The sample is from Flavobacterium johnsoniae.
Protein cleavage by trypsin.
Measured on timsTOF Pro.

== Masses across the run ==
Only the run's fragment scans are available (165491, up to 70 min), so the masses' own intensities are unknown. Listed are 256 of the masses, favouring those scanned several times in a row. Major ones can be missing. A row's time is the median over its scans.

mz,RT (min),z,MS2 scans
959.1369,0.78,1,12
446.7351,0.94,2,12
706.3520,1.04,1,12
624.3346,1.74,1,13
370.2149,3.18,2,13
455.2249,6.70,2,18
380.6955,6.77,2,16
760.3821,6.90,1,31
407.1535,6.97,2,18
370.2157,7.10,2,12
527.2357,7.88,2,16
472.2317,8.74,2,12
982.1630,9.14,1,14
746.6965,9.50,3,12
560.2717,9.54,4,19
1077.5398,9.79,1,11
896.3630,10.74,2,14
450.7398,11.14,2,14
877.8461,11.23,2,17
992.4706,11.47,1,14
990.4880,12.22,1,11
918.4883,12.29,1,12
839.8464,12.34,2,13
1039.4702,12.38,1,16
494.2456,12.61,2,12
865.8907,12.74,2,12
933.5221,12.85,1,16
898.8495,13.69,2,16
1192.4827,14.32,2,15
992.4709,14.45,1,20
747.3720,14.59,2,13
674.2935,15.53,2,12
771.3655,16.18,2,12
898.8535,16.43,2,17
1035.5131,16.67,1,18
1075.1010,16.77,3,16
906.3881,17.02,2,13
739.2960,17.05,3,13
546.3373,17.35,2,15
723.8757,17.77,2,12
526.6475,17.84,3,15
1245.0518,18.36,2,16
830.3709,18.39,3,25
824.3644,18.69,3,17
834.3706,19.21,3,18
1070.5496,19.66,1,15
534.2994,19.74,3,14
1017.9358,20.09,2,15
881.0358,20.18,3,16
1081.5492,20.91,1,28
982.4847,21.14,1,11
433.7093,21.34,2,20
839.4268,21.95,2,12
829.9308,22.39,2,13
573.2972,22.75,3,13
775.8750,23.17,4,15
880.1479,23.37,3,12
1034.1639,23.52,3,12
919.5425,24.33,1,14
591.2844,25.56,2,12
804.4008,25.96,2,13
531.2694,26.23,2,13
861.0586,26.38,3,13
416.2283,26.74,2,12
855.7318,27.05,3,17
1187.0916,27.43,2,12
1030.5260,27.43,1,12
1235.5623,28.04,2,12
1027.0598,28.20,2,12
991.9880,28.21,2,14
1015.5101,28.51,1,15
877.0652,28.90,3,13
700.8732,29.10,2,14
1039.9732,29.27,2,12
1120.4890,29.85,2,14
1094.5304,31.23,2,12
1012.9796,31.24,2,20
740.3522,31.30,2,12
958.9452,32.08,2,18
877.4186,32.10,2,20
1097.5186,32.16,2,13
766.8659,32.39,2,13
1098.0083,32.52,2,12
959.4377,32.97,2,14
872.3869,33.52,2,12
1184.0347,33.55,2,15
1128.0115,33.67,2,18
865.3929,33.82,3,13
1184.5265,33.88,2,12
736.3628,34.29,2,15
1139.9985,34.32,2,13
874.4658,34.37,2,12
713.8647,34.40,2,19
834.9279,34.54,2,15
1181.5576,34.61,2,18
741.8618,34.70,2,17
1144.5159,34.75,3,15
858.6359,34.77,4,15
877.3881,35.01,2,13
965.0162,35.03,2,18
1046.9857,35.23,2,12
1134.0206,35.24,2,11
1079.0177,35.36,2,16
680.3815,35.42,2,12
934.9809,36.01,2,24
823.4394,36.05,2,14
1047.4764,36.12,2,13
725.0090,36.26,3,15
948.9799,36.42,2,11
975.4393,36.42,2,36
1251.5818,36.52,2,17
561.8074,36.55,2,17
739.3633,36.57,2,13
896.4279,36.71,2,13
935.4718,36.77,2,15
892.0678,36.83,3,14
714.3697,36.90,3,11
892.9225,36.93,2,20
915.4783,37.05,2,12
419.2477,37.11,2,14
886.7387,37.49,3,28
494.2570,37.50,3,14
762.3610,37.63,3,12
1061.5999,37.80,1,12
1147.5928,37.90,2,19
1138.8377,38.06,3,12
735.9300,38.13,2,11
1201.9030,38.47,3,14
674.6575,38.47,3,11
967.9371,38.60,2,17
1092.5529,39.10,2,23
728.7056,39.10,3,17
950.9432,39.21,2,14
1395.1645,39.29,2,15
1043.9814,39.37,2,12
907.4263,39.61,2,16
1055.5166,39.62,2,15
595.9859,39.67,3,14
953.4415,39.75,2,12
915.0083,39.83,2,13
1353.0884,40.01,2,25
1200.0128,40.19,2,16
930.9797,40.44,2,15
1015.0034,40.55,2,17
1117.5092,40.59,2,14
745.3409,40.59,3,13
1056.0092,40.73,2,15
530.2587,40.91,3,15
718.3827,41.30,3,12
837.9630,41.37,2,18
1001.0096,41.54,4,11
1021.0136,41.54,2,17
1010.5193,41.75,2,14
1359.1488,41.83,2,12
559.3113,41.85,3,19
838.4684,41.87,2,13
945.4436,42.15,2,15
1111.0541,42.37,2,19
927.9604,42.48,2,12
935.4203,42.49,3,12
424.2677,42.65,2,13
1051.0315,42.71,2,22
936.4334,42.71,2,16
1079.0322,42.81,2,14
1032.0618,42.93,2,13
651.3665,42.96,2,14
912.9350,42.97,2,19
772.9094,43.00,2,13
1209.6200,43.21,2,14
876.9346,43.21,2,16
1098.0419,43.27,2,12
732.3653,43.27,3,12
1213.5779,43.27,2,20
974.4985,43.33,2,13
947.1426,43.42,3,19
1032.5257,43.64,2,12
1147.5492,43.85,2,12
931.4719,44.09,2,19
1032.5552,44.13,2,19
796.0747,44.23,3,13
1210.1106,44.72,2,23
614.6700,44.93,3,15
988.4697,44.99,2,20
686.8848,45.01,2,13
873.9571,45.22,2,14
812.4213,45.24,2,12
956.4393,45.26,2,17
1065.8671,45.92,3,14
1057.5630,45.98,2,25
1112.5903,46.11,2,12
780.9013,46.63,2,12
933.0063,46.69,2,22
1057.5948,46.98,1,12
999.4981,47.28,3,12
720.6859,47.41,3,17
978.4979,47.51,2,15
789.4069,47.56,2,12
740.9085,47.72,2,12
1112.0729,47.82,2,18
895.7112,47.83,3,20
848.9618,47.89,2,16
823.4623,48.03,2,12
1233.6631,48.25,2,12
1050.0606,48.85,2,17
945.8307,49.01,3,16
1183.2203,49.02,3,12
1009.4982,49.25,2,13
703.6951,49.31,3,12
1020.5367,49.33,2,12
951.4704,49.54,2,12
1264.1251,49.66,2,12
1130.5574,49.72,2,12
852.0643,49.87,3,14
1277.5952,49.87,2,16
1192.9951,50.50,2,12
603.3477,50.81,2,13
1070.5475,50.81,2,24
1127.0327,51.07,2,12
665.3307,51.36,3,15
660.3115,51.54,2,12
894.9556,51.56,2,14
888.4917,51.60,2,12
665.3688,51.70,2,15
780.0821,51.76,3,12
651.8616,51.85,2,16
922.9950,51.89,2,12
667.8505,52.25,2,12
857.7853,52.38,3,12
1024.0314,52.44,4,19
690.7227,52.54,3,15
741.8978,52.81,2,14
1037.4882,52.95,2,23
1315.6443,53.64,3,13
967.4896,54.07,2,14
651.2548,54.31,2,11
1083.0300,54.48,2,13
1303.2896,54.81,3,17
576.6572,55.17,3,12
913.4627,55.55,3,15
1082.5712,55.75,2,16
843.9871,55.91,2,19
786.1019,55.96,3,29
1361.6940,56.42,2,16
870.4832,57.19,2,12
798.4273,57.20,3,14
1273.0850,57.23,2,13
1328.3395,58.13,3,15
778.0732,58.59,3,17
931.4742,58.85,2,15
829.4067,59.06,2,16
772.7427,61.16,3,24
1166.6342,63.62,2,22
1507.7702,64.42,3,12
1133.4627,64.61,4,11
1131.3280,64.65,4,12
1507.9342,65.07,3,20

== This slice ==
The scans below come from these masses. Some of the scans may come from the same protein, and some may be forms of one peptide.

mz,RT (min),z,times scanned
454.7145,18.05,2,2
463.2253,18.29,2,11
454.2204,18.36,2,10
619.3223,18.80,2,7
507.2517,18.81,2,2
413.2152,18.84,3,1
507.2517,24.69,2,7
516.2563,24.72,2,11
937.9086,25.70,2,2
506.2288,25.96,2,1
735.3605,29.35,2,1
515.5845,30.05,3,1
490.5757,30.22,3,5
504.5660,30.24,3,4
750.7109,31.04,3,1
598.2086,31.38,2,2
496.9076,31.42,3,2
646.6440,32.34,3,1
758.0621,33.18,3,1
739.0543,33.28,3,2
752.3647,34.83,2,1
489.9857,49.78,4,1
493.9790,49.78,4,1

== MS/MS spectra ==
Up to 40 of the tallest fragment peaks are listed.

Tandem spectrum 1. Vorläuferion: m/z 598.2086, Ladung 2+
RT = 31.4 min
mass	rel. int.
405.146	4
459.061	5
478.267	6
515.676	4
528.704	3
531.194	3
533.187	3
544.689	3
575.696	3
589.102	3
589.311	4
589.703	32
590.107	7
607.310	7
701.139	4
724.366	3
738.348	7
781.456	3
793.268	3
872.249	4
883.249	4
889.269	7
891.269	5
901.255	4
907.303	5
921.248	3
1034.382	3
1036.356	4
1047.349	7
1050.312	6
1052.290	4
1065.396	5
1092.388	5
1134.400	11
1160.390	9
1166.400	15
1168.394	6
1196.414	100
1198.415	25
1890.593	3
Matched peaks: y4 at 478.267, b5 at 589.102, y5-18 at 589.311, y5 at 607.310, y6 at 738.348, y7-17 at 889.269, y9-17 at 1047.349
Match: MSADMESIMK with an iron(III) ion in place of three protons (+52.911 Da); the site is not settled
Chance of being right: 0.40

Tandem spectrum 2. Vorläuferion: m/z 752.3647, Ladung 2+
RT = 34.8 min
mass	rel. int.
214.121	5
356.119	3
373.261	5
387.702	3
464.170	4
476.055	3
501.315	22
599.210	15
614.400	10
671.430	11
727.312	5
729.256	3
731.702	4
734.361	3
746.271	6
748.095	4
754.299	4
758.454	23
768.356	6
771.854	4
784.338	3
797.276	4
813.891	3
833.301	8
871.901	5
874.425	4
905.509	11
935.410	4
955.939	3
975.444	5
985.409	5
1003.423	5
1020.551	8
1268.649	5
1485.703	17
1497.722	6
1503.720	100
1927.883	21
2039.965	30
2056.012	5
Matched peaks: b3 at 356.119, y3 at 373.261, y5 at 501.315, b5 at 599.210, y6 at 614.400, y7 at 671.430, b6-17 at 729.256, b6 at 746.271, y8 at 758.454, b7 at 833.301, y9 at 905.509, b9-18 at 985.409, b9 at 1003.423, y10 at 1020.551, prec at 1503.720
Match: SDH(+15.99)QDFSGIGAVVR
Chance of being right: 0.70

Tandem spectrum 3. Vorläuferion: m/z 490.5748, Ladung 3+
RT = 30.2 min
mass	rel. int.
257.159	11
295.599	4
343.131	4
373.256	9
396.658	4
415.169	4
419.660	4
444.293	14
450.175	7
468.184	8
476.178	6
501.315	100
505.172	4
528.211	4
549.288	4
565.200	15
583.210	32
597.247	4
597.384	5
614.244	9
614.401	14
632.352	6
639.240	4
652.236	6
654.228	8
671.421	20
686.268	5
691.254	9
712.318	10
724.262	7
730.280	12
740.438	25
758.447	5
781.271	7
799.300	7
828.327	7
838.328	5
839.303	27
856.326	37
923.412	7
Matched peaks: y2-17 at 257.159, y3 at 373.256, b8-18^2+ at 419.660, y4 at 444.293, b4-18 at 450.175, b4 at 468.184, y5 at 501.315, b5-18 at 565.200, b5 at 583.210, y6 at 614.401, y7 at 671.421, b6 at 730.280, y8 at 740.438, b7 at 799.300, a8 at 828.327, b8-17 at 839.303, b8 at 856.326
Match: SDHQDFS(-18.01)GIGAVVR
Chance of being right: 0.90

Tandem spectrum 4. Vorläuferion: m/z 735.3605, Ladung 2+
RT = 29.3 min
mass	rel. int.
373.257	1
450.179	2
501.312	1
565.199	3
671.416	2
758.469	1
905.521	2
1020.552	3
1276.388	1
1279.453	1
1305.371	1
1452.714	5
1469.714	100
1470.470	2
Matched peaks: y3 at 373.257, b4 at 450.179, y5 at 501.312, b5 at 565.199, y7 at 671.416, y9 at 905.521, y10 at 1020.552, prec at 1469.714
Match: S(-18.01)DHQDFSGIGAVVR
Chance of being right: 0.20
Lower-ranked matches: SD(-18.01)HQDFSGIGAVVR, 0.20
The peaks do not settle the modification site.

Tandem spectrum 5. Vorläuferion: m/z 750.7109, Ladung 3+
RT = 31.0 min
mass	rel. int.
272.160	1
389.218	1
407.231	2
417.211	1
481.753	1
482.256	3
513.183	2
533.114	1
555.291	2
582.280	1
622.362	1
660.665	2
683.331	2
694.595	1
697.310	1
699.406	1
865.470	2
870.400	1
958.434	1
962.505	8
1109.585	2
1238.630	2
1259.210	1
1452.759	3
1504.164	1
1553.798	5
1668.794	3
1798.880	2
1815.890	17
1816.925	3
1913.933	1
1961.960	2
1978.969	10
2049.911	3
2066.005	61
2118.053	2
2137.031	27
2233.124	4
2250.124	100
Matched peaks: b3 at 272.160, b4-18 at 417.211, y8^2+ at 481.753, y9^2+ at 555.291, y5 at 622.362, b6 at 697.310, y8 at 962.505, y9 at 1109.585, y12 at 1452.759, y13 at 1553.798, y15-17 at 1798.880, y15 at 1815.890, y16-17 at 1961.960, y16 at 1978.969, y17 at 2066.005, y18 at 2137.031, prec at 2250.124
Match: LASYFDTSKQFPNEYKGVR
Chance of being right: 0.50
Lower-ranked matches: IASYFDTSKQFPNEYKGVR, 0.50
Mass alone cannot separate the I and L versions.

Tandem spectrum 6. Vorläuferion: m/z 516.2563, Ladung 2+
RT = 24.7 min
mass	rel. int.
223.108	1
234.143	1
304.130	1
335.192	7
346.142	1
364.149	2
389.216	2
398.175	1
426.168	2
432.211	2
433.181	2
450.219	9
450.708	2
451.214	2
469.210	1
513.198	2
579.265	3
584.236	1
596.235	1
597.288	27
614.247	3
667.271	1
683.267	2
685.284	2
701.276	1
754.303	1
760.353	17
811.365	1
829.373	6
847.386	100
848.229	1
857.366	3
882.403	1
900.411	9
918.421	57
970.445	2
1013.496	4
Matched peaks: y2 at 234.143, y3 at 335.192, int FDT-18 at 346.142, int FDT at 364.149, int YFD at 426.168, y4-18 at 432.211, y4 at 450.219, y8-18^2+ at 450.708, int ASYF at 469.210, int SYFD at 513.198, y5 at 597.288, y6 at 760.353, y7-18 at 829.373, y7 at 847.386, y8-18 at 900.411, y8 at 918.421
Match: LASYFDTSK
Chance of being right: 0.50
Lower-ranked matches: IASYFDTSK, 0.50
Mass alone cannot separate the I and L versions.

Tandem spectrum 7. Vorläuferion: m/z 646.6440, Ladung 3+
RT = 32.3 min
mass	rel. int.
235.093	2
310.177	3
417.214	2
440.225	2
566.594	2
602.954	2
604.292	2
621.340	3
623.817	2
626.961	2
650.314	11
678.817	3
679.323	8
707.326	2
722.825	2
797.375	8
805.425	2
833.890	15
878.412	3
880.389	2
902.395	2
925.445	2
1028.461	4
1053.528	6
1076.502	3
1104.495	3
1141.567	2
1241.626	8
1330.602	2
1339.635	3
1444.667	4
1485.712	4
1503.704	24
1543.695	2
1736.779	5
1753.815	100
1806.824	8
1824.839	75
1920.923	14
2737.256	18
Matched peaks: y2 at 310.177, b4-18 at 417.214, y5 at 650.314, y11^2+ at 678.817, y6 at 797.375, y13^2+ at 833.890, y7 at 925.445, y8 at 1053.528, b10 at 1141.567, y10 at 1241.626, y11-17 at 1339.635, y12-18 at 1485.712, y12 at 1503.704, y14-17 at 1736.779, y14 at 1753.815, y15-18 at 1806.824, y15 at 1824.839
Match: LASYFDTSKQFPNEYK
Chance of being right: 0.50
Lower-ranked matches: IASYFDTSKQFPNEYK, 0.50
Mass alone cannot separate the I and L versions.

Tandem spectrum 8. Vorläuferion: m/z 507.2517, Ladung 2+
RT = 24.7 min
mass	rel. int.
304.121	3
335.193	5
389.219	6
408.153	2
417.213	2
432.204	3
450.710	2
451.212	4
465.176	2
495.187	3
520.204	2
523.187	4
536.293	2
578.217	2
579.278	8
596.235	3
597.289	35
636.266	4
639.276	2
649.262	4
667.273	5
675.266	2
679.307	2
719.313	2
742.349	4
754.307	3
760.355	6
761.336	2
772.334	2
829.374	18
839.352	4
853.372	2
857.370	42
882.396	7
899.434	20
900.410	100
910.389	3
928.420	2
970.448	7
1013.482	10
Matched peaks: nothing assigned
Match: none found

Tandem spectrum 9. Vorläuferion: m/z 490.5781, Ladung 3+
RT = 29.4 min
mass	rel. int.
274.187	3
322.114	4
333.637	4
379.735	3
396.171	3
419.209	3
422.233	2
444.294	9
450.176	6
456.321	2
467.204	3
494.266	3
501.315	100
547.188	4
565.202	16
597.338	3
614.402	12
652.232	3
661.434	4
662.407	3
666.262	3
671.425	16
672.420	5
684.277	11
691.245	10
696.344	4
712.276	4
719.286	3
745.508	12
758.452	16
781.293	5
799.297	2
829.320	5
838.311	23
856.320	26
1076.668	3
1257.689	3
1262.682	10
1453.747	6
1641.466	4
Matched peaks: y2 at 274.187, b3 at 322.114, y8^2+ at 379.735, y4 at 444.294, b4 at 450.176, y5 at 501.315, b5-18 at 547.188, b5 at 565.202, y6 at 614.402, y7 at 671.425, a6 at 684.277, b6 at 712.276, y8 at 758.452, b7-18 at 781.293, b7 at 799.297, b8-18 at 838.311, b8 at 856.320
Match: S(-18.01)DHQDFSGIGAVVR
Chance of being right: 0.45
Lower-ranked matches: SD(-18.01)HQDFSGIGAVVR, 0.40
The peaks do not settle the modification site.

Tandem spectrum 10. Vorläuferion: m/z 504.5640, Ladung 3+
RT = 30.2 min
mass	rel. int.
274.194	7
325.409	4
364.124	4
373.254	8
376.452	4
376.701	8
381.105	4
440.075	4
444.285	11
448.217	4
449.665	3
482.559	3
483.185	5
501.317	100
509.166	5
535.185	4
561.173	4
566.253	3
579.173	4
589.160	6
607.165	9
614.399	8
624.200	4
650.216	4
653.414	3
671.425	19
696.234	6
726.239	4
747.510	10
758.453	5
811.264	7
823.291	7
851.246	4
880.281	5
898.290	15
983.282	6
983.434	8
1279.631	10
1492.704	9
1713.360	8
Compared with scan 3, this peptide measures about 41.97 Da heavier. Shared peaks include scan 3's y3, y4, y5, y6 and y7. Shifted by that mass: that scan's b8 to 898.290.
Matched peaks: y3 at 373.254, y4 at 444.285, y5 at 501.317, a5 at 579.173, b5-18 at 589.160, b5 at 607.165, y6 at 614.399, y7 at 671.425, y8 at 758.453, b8-18 at 880.281, b8 at 898.290
Match: SDHQDFSGIGAVVR with an aluminium ion in place of three protons (+23.958 Da) (unlocalised)
Chance of being right: 0.90

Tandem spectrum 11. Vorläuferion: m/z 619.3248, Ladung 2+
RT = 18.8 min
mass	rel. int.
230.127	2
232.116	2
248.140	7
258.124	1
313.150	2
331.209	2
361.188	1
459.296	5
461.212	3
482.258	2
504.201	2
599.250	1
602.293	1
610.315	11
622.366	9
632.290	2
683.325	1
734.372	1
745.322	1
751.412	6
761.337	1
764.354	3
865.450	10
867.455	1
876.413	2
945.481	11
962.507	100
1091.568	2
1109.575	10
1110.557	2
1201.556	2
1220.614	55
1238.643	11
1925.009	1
Matched peaks: a2 at 248.140, b2-18 at 258.124, y3 at 331.209, b5-17 at 599.250, prec-18^2+ at 610.315, y5 at 622.366, y6-17 at 734.372, y6 at 751.412, b6-18 at 761.337, y7 at 865.450, y8-17 at 945.481, y8 at 962.507, y9-18 at 1091.568, y9 at 1109.575
Match: QFPNEYKGVR
Chance of being right: 0.99

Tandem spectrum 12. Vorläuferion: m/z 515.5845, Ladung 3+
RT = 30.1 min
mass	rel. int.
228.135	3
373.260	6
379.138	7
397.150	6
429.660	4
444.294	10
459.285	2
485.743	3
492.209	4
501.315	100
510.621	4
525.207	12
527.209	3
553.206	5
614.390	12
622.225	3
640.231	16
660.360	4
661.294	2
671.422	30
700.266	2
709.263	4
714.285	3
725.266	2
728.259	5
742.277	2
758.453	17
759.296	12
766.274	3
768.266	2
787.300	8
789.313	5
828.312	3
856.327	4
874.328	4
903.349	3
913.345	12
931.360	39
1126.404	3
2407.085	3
Relative to scan 10, the neutral mass is about 33.06 Da heavier. Shared peaks include that scan's y3, y4, y5, y6, y7 and y8. Moved by the same mass: scan 10's b5 to 640.231, b8 to 931.360.
Matched peaks: int GIG at 228.135, y3 at 373.260, b3-18 at 379.138, b3 at 397.150, y4 at 444.294, y5 at 501.315, b4 at 525.207, y6 at 614.390, b5-18 at 622.225, b5 at 640.231, y7 at 671.422, y8 at 758.453, b6 at 787.300, b7-18 at 856.327, b7 at 874.328, b8-18 at 913.345, b8 at 931.360
Match: SDH(+57.02)QDFSGIGAVVR
Chance of being right: 0.55
Lower-ranked matches: (+57.02)-SDHQDFSGIGAVVR, 0.15
The peaks do not settle the modification site.

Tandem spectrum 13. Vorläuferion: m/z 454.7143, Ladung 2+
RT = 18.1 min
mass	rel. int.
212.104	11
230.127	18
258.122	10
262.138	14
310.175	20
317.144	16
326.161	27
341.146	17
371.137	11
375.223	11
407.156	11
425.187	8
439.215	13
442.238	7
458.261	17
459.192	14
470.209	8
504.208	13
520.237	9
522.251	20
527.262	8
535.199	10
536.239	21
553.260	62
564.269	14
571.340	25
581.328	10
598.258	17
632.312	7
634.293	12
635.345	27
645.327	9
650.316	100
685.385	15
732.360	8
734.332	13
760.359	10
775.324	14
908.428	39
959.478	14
Matched peaks: y2 at 310.175, y5-17^2+ at 317.144, int PNE at 341.146, int NEY at 407.156, y3 at 439.215, b4 at 470.209, int PNEY at 504.208, y4-17 at 536.239, y4 at 553.260, y5-18 at 632.312, y5 at 650.316
Match: (-17.03)-QFPNEYK
Chance of being right: 0.95

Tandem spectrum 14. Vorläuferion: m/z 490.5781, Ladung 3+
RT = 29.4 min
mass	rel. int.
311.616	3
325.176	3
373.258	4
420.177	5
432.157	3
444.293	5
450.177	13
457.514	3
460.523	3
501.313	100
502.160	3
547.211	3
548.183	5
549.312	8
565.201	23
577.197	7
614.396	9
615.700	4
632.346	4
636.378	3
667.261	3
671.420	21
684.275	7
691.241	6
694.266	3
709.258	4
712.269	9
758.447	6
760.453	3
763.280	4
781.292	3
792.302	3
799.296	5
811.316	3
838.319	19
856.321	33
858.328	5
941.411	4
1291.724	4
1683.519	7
Matched peaks: y3 at 373.258, b4-18 at 432.157, y4 at 444.293, b4 at 450.177, y5 at 501.313, b5-17 at 548.183, b5 at 565.201, y6 at 614.396, y7 at 671.420, a6 at 684.275, b6-18 at 694.266, b6 at 712.269, y8 at 758.447, b7-18 at 781.292, b7 at 799.296, b8-18 at 838.319, b8 at 856.321
Match: S(-18.01)DHQDFSGIGAVVR
Chance of being right: 0.45
Lower-ranked matches: SD(-18.01)HQDFSGIGAVVR, 0.40
The peaks do not settle the modification site.

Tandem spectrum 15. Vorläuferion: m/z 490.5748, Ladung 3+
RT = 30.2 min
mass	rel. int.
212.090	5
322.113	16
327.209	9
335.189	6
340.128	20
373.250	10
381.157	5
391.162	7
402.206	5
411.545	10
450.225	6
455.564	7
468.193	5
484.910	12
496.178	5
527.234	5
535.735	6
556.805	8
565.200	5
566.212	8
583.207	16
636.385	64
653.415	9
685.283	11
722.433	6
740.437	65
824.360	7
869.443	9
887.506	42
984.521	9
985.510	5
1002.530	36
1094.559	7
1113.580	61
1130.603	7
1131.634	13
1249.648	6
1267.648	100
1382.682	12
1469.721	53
Same neutral mass and time as scan 3, whose b4, b5, y3 and y8 recur. So this is probably the same peptide, although on its own this scan gives no match.
Matched peaks: nothing assigned
Match: not identified

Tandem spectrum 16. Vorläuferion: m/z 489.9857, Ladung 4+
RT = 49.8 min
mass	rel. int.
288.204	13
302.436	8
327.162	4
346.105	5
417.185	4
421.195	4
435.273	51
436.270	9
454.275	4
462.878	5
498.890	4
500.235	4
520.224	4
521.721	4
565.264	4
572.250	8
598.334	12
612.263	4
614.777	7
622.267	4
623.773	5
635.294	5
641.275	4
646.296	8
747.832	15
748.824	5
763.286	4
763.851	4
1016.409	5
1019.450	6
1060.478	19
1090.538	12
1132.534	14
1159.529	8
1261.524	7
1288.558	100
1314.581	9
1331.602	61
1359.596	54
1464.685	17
Matched peaks: y2 at 288.204, y3 at 435.273, y4 at 598.334, y10^2+ at 612.263, b11 at 1288.558, a12 at 1331.602, b12 at 1359.596
Match: SKEIYLMNAAEAYFLR, carrying a calcium ion in place of two protons (+37.947 Da) at an undetermined site
Chance of being right: 0.40

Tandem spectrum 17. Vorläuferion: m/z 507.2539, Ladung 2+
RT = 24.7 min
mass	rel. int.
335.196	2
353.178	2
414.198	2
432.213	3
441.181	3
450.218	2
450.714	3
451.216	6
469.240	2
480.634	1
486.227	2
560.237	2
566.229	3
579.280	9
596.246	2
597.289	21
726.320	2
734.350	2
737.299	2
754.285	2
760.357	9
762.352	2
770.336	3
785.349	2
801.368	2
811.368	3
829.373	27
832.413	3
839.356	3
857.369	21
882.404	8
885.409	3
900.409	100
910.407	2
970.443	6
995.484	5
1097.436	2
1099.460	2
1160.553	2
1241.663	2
Matched peaks: y3 at 335.196, y4-18 at 432.213, y4 at 450.218, y8^2+ at 450.714, y5-18 at 579.280, y5 at 597.289, y6 at 760.357, b7-18 at 762.352, y7-18 at 811.368, y7 at 829.373, y8-18 at 882.404, y8 at 900.409
Match: LAS(-18.01)YFDTSK
Chance of being right: 0.45
Lower-ranked matches: IAS(-18.01)YFDTSK, 0.45
Mass alone cannot separate the I and L versions.

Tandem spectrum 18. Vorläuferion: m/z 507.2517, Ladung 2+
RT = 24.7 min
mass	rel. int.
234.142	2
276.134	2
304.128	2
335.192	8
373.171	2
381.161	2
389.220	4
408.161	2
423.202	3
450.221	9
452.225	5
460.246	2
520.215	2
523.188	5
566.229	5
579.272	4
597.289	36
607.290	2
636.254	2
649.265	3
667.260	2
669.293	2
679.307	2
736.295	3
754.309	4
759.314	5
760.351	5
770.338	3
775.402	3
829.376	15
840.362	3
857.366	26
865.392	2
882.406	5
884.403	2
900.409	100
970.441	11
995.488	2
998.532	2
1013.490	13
Matched peaks: y2 at 234.142, int AS(-18.01)Y at 304.128, y3 at 335.192, y4 at 450.221, y5-18 at 579.272, y5 at 597.289, b6 at 679.307, y6 at 760.351, y7 at 829.376, y8-18 at 882.406, y8 at 900.409, prec at 1013.490
Match: LAS(-18.01)YFDTSK
Chance of being right: 0.45
Lower-ranked matches: IAS(-18.01)YFDTSK, 0.45
Mass alone cannot separate the I and L versions.

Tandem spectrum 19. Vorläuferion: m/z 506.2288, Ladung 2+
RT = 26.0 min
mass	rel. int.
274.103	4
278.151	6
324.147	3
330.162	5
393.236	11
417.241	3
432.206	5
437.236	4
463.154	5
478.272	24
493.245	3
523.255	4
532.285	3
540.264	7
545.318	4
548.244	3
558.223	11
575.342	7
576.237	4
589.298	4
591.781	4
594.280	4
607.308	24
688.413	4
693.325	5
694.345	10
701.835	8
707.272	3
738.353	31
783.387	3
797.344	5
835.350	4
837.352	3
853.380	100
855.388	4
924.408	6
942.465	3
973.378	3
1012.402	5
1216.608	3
Matched peaks: b3 at 274.103, y2 at 278.151, y4 at 478.272, y5-18 at 589.298, y5 at 607.308, y6 at 738.353, y7 at 853.380, y8 at 924.408
Match: SADMESIMK
Chance of being right: 0.99

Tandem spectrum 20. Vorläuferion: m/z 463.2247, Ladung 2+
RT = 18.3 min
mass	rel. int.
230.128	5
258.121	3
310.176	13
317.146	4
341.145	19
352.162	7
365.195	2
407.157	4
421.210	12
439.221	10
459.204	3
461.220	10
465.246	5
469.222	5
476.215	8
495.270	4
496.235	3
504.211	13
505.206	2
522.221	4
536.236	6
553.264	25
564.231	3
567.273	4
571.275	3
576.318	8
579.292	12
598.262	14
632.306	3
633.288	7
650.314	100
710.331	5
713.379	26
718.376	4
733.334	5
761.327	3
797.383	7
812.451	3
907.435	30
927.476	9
Compared with scan 13, this peptide measures about 17.02 Da heavier. The peaks in common include that scan's y2, y3, y4 and y5.
Matched peaks: b2-18 at 258.121, y2 at 310.176, y5-17^2+ at 317.146, int PNE at 341.145, int NEY at 407.157, y3-18 at 421.210, y3 at 439.221, b4-18 at 469.222, int PNEY at 504.211, y4-17 at 536.236, y4 at 553.264, b5-18 at 598.262, y5-18 at 632.306, y5-17 at 633.288, y5 at 650.314, b6-18 at 761.327, y6 at 797.383
Match: QFPNEYK
Chance of being right: 0.99

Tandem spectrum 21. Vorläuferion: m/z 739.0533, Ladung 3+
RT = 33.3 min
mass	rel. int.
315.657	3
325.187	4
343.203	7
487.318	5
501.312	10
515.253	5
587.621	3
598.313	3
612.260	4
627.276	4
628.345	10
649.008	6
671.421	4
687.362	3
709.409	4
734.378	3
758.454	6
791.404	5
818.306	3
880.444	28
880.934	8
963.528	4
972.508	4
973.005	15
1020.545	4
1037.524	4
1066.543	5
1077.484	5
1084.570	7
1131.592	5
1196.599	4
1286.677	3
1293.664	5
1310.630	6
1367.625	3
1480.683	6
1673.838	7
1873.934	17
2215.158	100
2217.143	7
Compared with scan 10, the neutral mass is about 703.47 Da heavier. Shared peaks include scan 10's y5, y7 and y8. Moved by the same mass: scan 10's b5 to 1310.630 (b13 here).
Matched peaks: b4-18 at 325.187, b4 at 343.203, y5 at 501.312, b12^2+ at 598.313, y7 at 671.421, y8 at 758.454, y17^2+ at 880.444, y19^2+ at 972.508, y10 at 1020.545, y11-17 at 1131.592, b13 at 1310.630, prec at 2215.158
Match: TGIAISGKSDHQDFSGIGAVVR
Chance of being right: 0.90

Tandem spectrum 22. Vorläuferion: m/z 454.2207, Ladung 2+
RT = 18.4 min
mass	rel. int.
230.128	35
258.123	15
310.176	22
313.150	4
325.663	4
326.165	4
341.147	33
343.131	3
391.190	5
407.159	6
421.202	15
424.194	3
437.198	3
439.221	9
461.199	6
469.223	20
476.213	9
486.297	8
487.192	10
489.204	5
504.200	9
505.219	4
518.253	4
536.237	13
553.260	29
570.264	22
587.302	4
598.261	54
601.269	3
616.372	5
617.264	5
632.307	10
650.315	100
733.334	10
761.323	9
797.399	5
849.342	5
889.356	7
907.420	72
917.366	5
Matched peaks: nothing assigned
Match: none found

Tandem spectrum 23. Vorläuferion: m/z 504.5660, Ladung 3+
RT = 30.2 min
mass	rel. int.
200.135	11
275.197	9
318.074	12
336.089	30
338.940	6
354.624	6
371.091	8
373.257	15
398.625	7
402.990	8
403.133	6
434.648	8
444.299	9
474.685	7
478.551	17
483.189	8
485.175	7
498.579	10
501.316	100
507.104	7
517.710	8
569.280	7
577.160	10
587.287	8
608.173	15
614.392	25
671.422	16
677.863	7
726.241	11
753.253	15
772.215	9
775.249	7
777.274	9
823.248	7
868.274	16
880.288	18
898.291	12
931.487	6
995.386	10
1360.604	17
Matched peaks: y3 at 373.257, y4 at 444.299, y5 at 501.316, y7 at 671.422, b8-18 at 880.288, b8 at 898.291
Match: SDHQDFSGIGAVVR with an aluminium ion in place of three protons (+23.958 Da) (unlocalised)
Chance of being right: 0.40

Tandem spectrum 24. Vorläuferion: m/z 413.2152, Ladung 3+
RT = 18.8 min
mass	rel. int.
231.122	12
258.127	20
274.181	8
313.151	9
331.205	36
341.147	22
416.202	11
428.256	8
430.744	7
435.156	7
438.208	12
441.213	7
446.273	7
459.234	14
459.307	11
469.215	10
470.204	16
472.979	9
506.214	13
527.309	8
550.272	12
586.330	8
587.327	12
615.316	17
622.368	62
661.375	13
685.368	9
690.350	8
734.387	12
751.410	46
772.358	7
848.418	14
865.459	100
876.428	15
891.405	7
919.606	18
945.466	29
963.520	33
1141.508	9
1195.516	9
Same neutral mass as scan 11, in a different charge state and at about the same time. The peaks in common include that scan's y3, y5, y6 and y7.
Matched peaks: b2-18 at 258.127, y3 at 331.205, int PNE at 341.147, y4 at 459.307, b4-18 at 469.215, b4-17 at 470.204, y5 at 622.368, y6-17 at 734.387, y6 at 751.410, y7-17 at 848.418, y7 at 865.459, y8-17 at 945.466
Match: QFPNEYKGVR
Chance of being right: 0.99

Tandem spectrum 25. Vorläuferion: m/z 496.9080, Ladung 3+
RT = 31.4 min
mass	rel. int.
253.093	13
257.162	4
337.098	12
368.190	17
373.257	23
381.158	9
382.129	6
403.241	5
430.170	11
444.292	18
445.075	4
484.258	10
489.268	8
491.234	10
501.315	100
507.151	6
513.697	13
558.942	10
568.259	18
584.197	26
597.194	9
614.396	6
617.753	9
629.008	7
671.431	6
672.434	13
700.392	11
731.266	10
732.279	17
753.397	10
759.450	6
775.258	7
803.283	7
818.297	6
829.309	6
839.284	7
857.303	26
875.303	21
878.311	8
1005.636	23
Against scan 3, the neutral mass is about 19.00 Da heavier. Shared peaks include scan 3's y3, y4, y5 and y6. Moved by the same mass: that scan's b7 to 818.297.
Matched peaks: int DH at 253.093, y2-17 at 257.162, y3 at 373.257, y4 at 444.292, prec-17^3+ at 491.234, y5 at 501.315, b5 at 584.197, y6 at 614.396, b6 at 731.266, b7 at 818.297, b8-18 at 857.303
Match: SDHQ(+0.98)DFSGIGAVVR
Chance of being right: 0.95

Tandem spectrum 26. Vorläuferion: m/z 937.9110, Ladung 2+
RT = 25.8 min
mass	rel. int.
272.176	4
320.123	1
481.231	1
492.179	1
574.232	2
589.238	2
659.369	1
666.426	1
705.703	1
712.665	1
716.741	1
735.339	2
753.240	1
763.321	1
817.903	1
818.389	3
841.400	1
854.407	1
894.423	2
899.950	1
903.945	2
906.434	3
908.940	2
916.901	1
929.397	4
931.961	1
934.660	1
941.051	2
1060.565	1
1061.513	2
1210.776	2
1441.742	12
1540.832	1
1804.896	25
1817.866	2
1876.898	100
Matched peaks: y2 at 272.176, y6 at 735.339, prec-17^2+ at 929.397
Match: M(+15.99)SADMESIMKGYQDPR
Chance of being right: 0.25
Lower-ranked matches: MSADM(+15.99)ESIMKGYQDPR, 0.20; MSADMESIM(+15.99)KGYQDPR, 0.15
The peaks do not settle the modification site.

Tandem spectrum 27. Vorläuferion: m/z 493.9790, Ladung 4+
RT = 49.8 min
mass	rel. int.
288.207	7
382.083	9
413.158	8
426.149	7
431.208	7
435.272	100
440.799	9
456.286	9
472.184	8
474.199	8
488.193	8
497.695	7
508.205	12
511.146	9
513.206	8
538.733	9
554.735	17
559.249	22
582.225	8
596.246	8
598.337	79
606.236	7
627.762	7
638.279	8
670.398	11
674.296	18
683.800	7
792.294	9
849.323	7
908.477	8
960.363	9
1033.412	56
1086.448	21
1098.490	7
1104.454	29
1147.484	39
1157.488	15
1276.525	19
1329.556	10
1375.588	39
Matched peaks: nothing assigned
Match: unassigned

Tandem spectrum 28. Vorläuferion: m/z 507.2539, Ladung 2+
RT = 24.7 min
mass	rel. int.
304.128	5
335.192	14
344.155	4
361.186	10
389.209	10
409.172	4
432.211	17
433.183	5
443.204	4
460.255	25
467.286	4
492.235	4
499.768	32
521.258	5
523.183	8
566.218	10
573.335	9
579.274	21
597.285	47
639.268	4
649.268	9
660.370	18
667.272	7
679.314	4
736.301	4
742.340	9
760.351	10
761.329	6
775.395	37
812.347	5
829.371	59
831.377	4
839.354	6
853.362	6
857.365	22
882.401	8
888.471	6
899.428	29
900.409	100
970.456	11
Matched peaks: nothing assigned
Match: no confident match

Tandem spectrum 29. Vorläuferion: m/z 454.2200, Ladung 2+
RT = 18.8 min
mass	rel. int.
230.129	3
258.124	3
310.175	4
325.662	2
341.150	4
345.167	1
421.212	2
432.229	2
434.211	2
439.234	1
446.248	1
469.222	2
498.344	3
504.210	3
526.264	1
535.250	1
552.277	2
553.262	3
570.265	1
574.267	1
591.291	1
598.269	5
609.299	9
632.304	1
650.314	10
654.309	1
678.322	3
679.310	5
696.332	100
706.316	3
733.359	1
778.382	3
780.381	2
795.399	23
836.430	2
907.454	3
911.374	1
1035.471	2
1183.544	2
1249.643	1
Matched peaks: nothing assigned
Match: no peptide assigned

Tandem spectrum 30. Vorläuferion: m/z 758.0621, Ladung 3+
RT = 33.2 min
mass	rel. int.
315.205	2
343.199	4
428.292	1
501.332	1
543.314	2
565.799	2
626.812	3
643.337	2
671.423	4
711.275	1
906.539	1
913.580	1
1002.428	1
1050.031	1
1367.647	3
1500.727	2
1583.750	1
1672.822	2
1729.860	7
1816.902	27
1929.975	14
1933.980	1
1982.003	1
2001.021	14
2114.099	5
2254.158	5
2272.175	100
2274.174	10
Matched peaks: a4 at 315.205, b4 at 343.199, b6 at 543.314, y11-18^2+ at 565.799, b12^2+ at 626.812, y12^2+ at 643.337, y7 at 671.423, b13 at 1367.647, b15-18 at 1583.750, y15 at 1672.822, y16 at 1729.860, y17 at 1816.902, y18 at 1929.975, y19 at 2001.021, y20 at 2114.099, prec at 2272.175
Match: TGIAISGK(+57.02)SDHQDFSGIGAVVR
Chance of being right: 0.35

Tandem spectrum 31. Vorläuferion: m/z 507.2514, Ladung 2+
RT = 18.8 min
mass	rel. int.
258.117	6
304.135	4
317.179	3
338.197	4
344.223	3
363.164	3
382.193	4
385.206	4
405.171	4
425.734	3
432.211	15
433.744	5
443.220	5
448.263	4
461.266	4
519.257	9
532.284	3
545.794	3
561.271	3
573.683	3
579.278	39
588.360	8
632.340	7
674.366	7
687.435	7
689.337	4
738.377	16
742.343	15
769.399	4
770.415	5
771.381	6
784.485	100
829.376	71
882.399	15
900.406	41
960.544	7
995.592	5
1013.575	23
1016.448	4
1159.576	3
Matched peaks: y3 at 317.179, y6-17^2+ at 363.164, y4 at 432.211, y5-18 at 561.271, y5 at 579.278, y6 at 742.343, y7 at 829.376, y8-18 at 882.399, y8 at 900.406
Match: LASYFDT(-18.01)SK
Chance of being right: 0.30
Lower-ranked matches: IASYFDT(-18.01)SK, 0.30; LASYFDTS(-18.01)K, 0.20; LASYFD(-18.01)TSK, 0.10

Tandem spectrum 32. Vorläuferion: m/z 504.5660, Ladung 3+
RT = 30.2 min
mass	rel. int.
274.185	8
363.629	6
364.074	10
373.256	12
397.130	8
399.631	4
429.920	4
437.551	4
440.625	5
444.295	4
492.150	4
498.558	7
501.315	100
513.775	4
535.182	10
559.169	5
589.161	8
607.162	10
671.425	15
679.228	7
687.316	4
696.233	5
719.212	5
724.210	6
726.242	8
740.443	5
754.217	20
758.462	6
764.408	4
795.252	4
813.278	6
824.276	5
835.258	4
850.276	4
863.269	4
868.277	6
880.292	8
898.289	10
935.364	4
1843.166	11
The same precursor as scan 10 and at about the same time. A modification may sit on another residue here, which would move the fragments between the two sites. Recurring here: that scan's b5, b8, y3, y4, y5, y7 and y8.
Matched peaks: y2 at 274.185, y3 at 373.256, y4 at 444.295, b4 at 492.150, prec-18^3+ at 498.558, y5 at 501.315, b5-18 at 589.161, b5 at 607.162, y7 at 671.425, y8-18 at 740.443, y8 at 758.462, b8-18 at 880.292, b8 at 898.289
Match: SDHQDFSGIGAVVR and an aluminium ion in place of three protons (+23.958 Da), position not fixed by the fragments
Chance of being right: 0.90

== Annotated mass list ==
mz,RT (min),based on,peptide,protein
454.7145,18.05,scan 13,(-17.03)-QFPNEYK,RagB/SusD domain protein (A5FB66)
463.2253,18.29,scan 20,QFPNEYK,RagB/SusD domain protein (A5FB66)
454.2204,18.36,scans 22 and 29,unlabelled,-
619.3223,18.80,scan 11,QFPNEYKGVR,RagB/SusD domain protein (A5FB66)
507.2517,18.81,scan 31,LASYFDT(-18.01)SK (site uncertain),RagB/SusD domain protein (A5FB66)
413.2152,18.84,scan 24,QFPNEYKGVR,RagB/SusD domain protein (A5FB66)
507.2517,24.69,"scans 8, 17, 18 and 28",LAS(-18.01)YFDTSK (I or L uncertain),RagB/SusD domain protein (A5FB66)
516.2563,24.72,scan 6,LASYFDTSK (I or L uncertain),RagB/SusD domain protein (A5FB66)
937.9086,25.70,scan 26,M(+15.99)SADMESIMKGYQDPR (only a guess),"RagB/SusD domain protein (A5FB66), if the peptide is right"
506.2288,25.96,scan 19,SADMESIMK,RagB/SusD domain protein (A5FB66)
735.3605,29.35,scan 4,S(-18.01)DHQDFSGIGAVVR (only a guess),"RagB/SusD domain protein (A5FB66), if the peptide is right"
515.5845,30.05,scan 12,SDH(+57.02)QDFSGIGAVVR (uncertain),"RagB/SusD domain protein (A5FB66), if the peptide is right"
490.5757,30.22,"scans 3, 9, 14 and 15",SDHQDFS(-18.01)GIGAVVR,RagB/SusD domain protein (A5FB66)
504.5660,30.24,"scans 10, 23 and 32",SDHQDFSGIGAVVR with an aluminium ion in place of three protons (+23.958 Da) (unlocalised),RagB/SusD domain protein (A5FB66)
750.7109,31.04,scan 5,LASYFDTSKQFPNEYKGVR (I or L uncertain),RagB/SusD domain protein (A5FB66)
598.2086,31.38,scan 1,"MSADMESIMK, carrying an iron(III) ion in place of three protons (+52.911 Da) at an undetermined site (only a guess)","RagB/SusD domain protein (A5FB66), if the peptide is right"
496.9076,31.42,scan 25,SDHQ(+0.98)DFSGIGAVVR,RagB/SusD domain protein (A5FB66)
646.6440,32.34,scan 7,LASYFDTSKQFPNEYK (I or L uncertain),RagB/SusD domain protein (A5FB66)
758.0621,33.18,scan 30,TGIAISGK(+57.02)SDHQDFSGIGAVVR (only a guess),"RagB/SusD domain protein (A5FB66), if the peptide is right"
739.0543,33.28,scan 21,TGIAISGKSDHQDFSGIGAVVR,RagB/SusD domain protein (A5FB66)
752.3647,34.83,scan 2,SDH(+15.99)QDFSGIGAVVR (uncertain),"RagB/SusD domain protein (A5FB66), if the peptide is right"
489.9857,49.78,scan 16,SKEIYLMNAAEAYFLR with a calcium ion in place of two protons (+37.947 Da) (unlocalised) (only a guess),"RagB/SusD domain protein (A5FB66), if the peptide is right"
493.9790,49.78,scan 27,unlabelled,-

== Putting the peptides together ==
- Scans 3, 5, 6, 7, 9, 10, 11, 13, 14, 17, 18, 19, 20, 21, 24, 25, 31 and 32: 8 peptides of RagB/SusD domain protein (Fjoh_4558, A5FB66). These scans cover residues 286-294 and 301-341 of its 526 residues. Scans 1, 2, 4, 12, 16, 23, 26 and 30 may belong here too.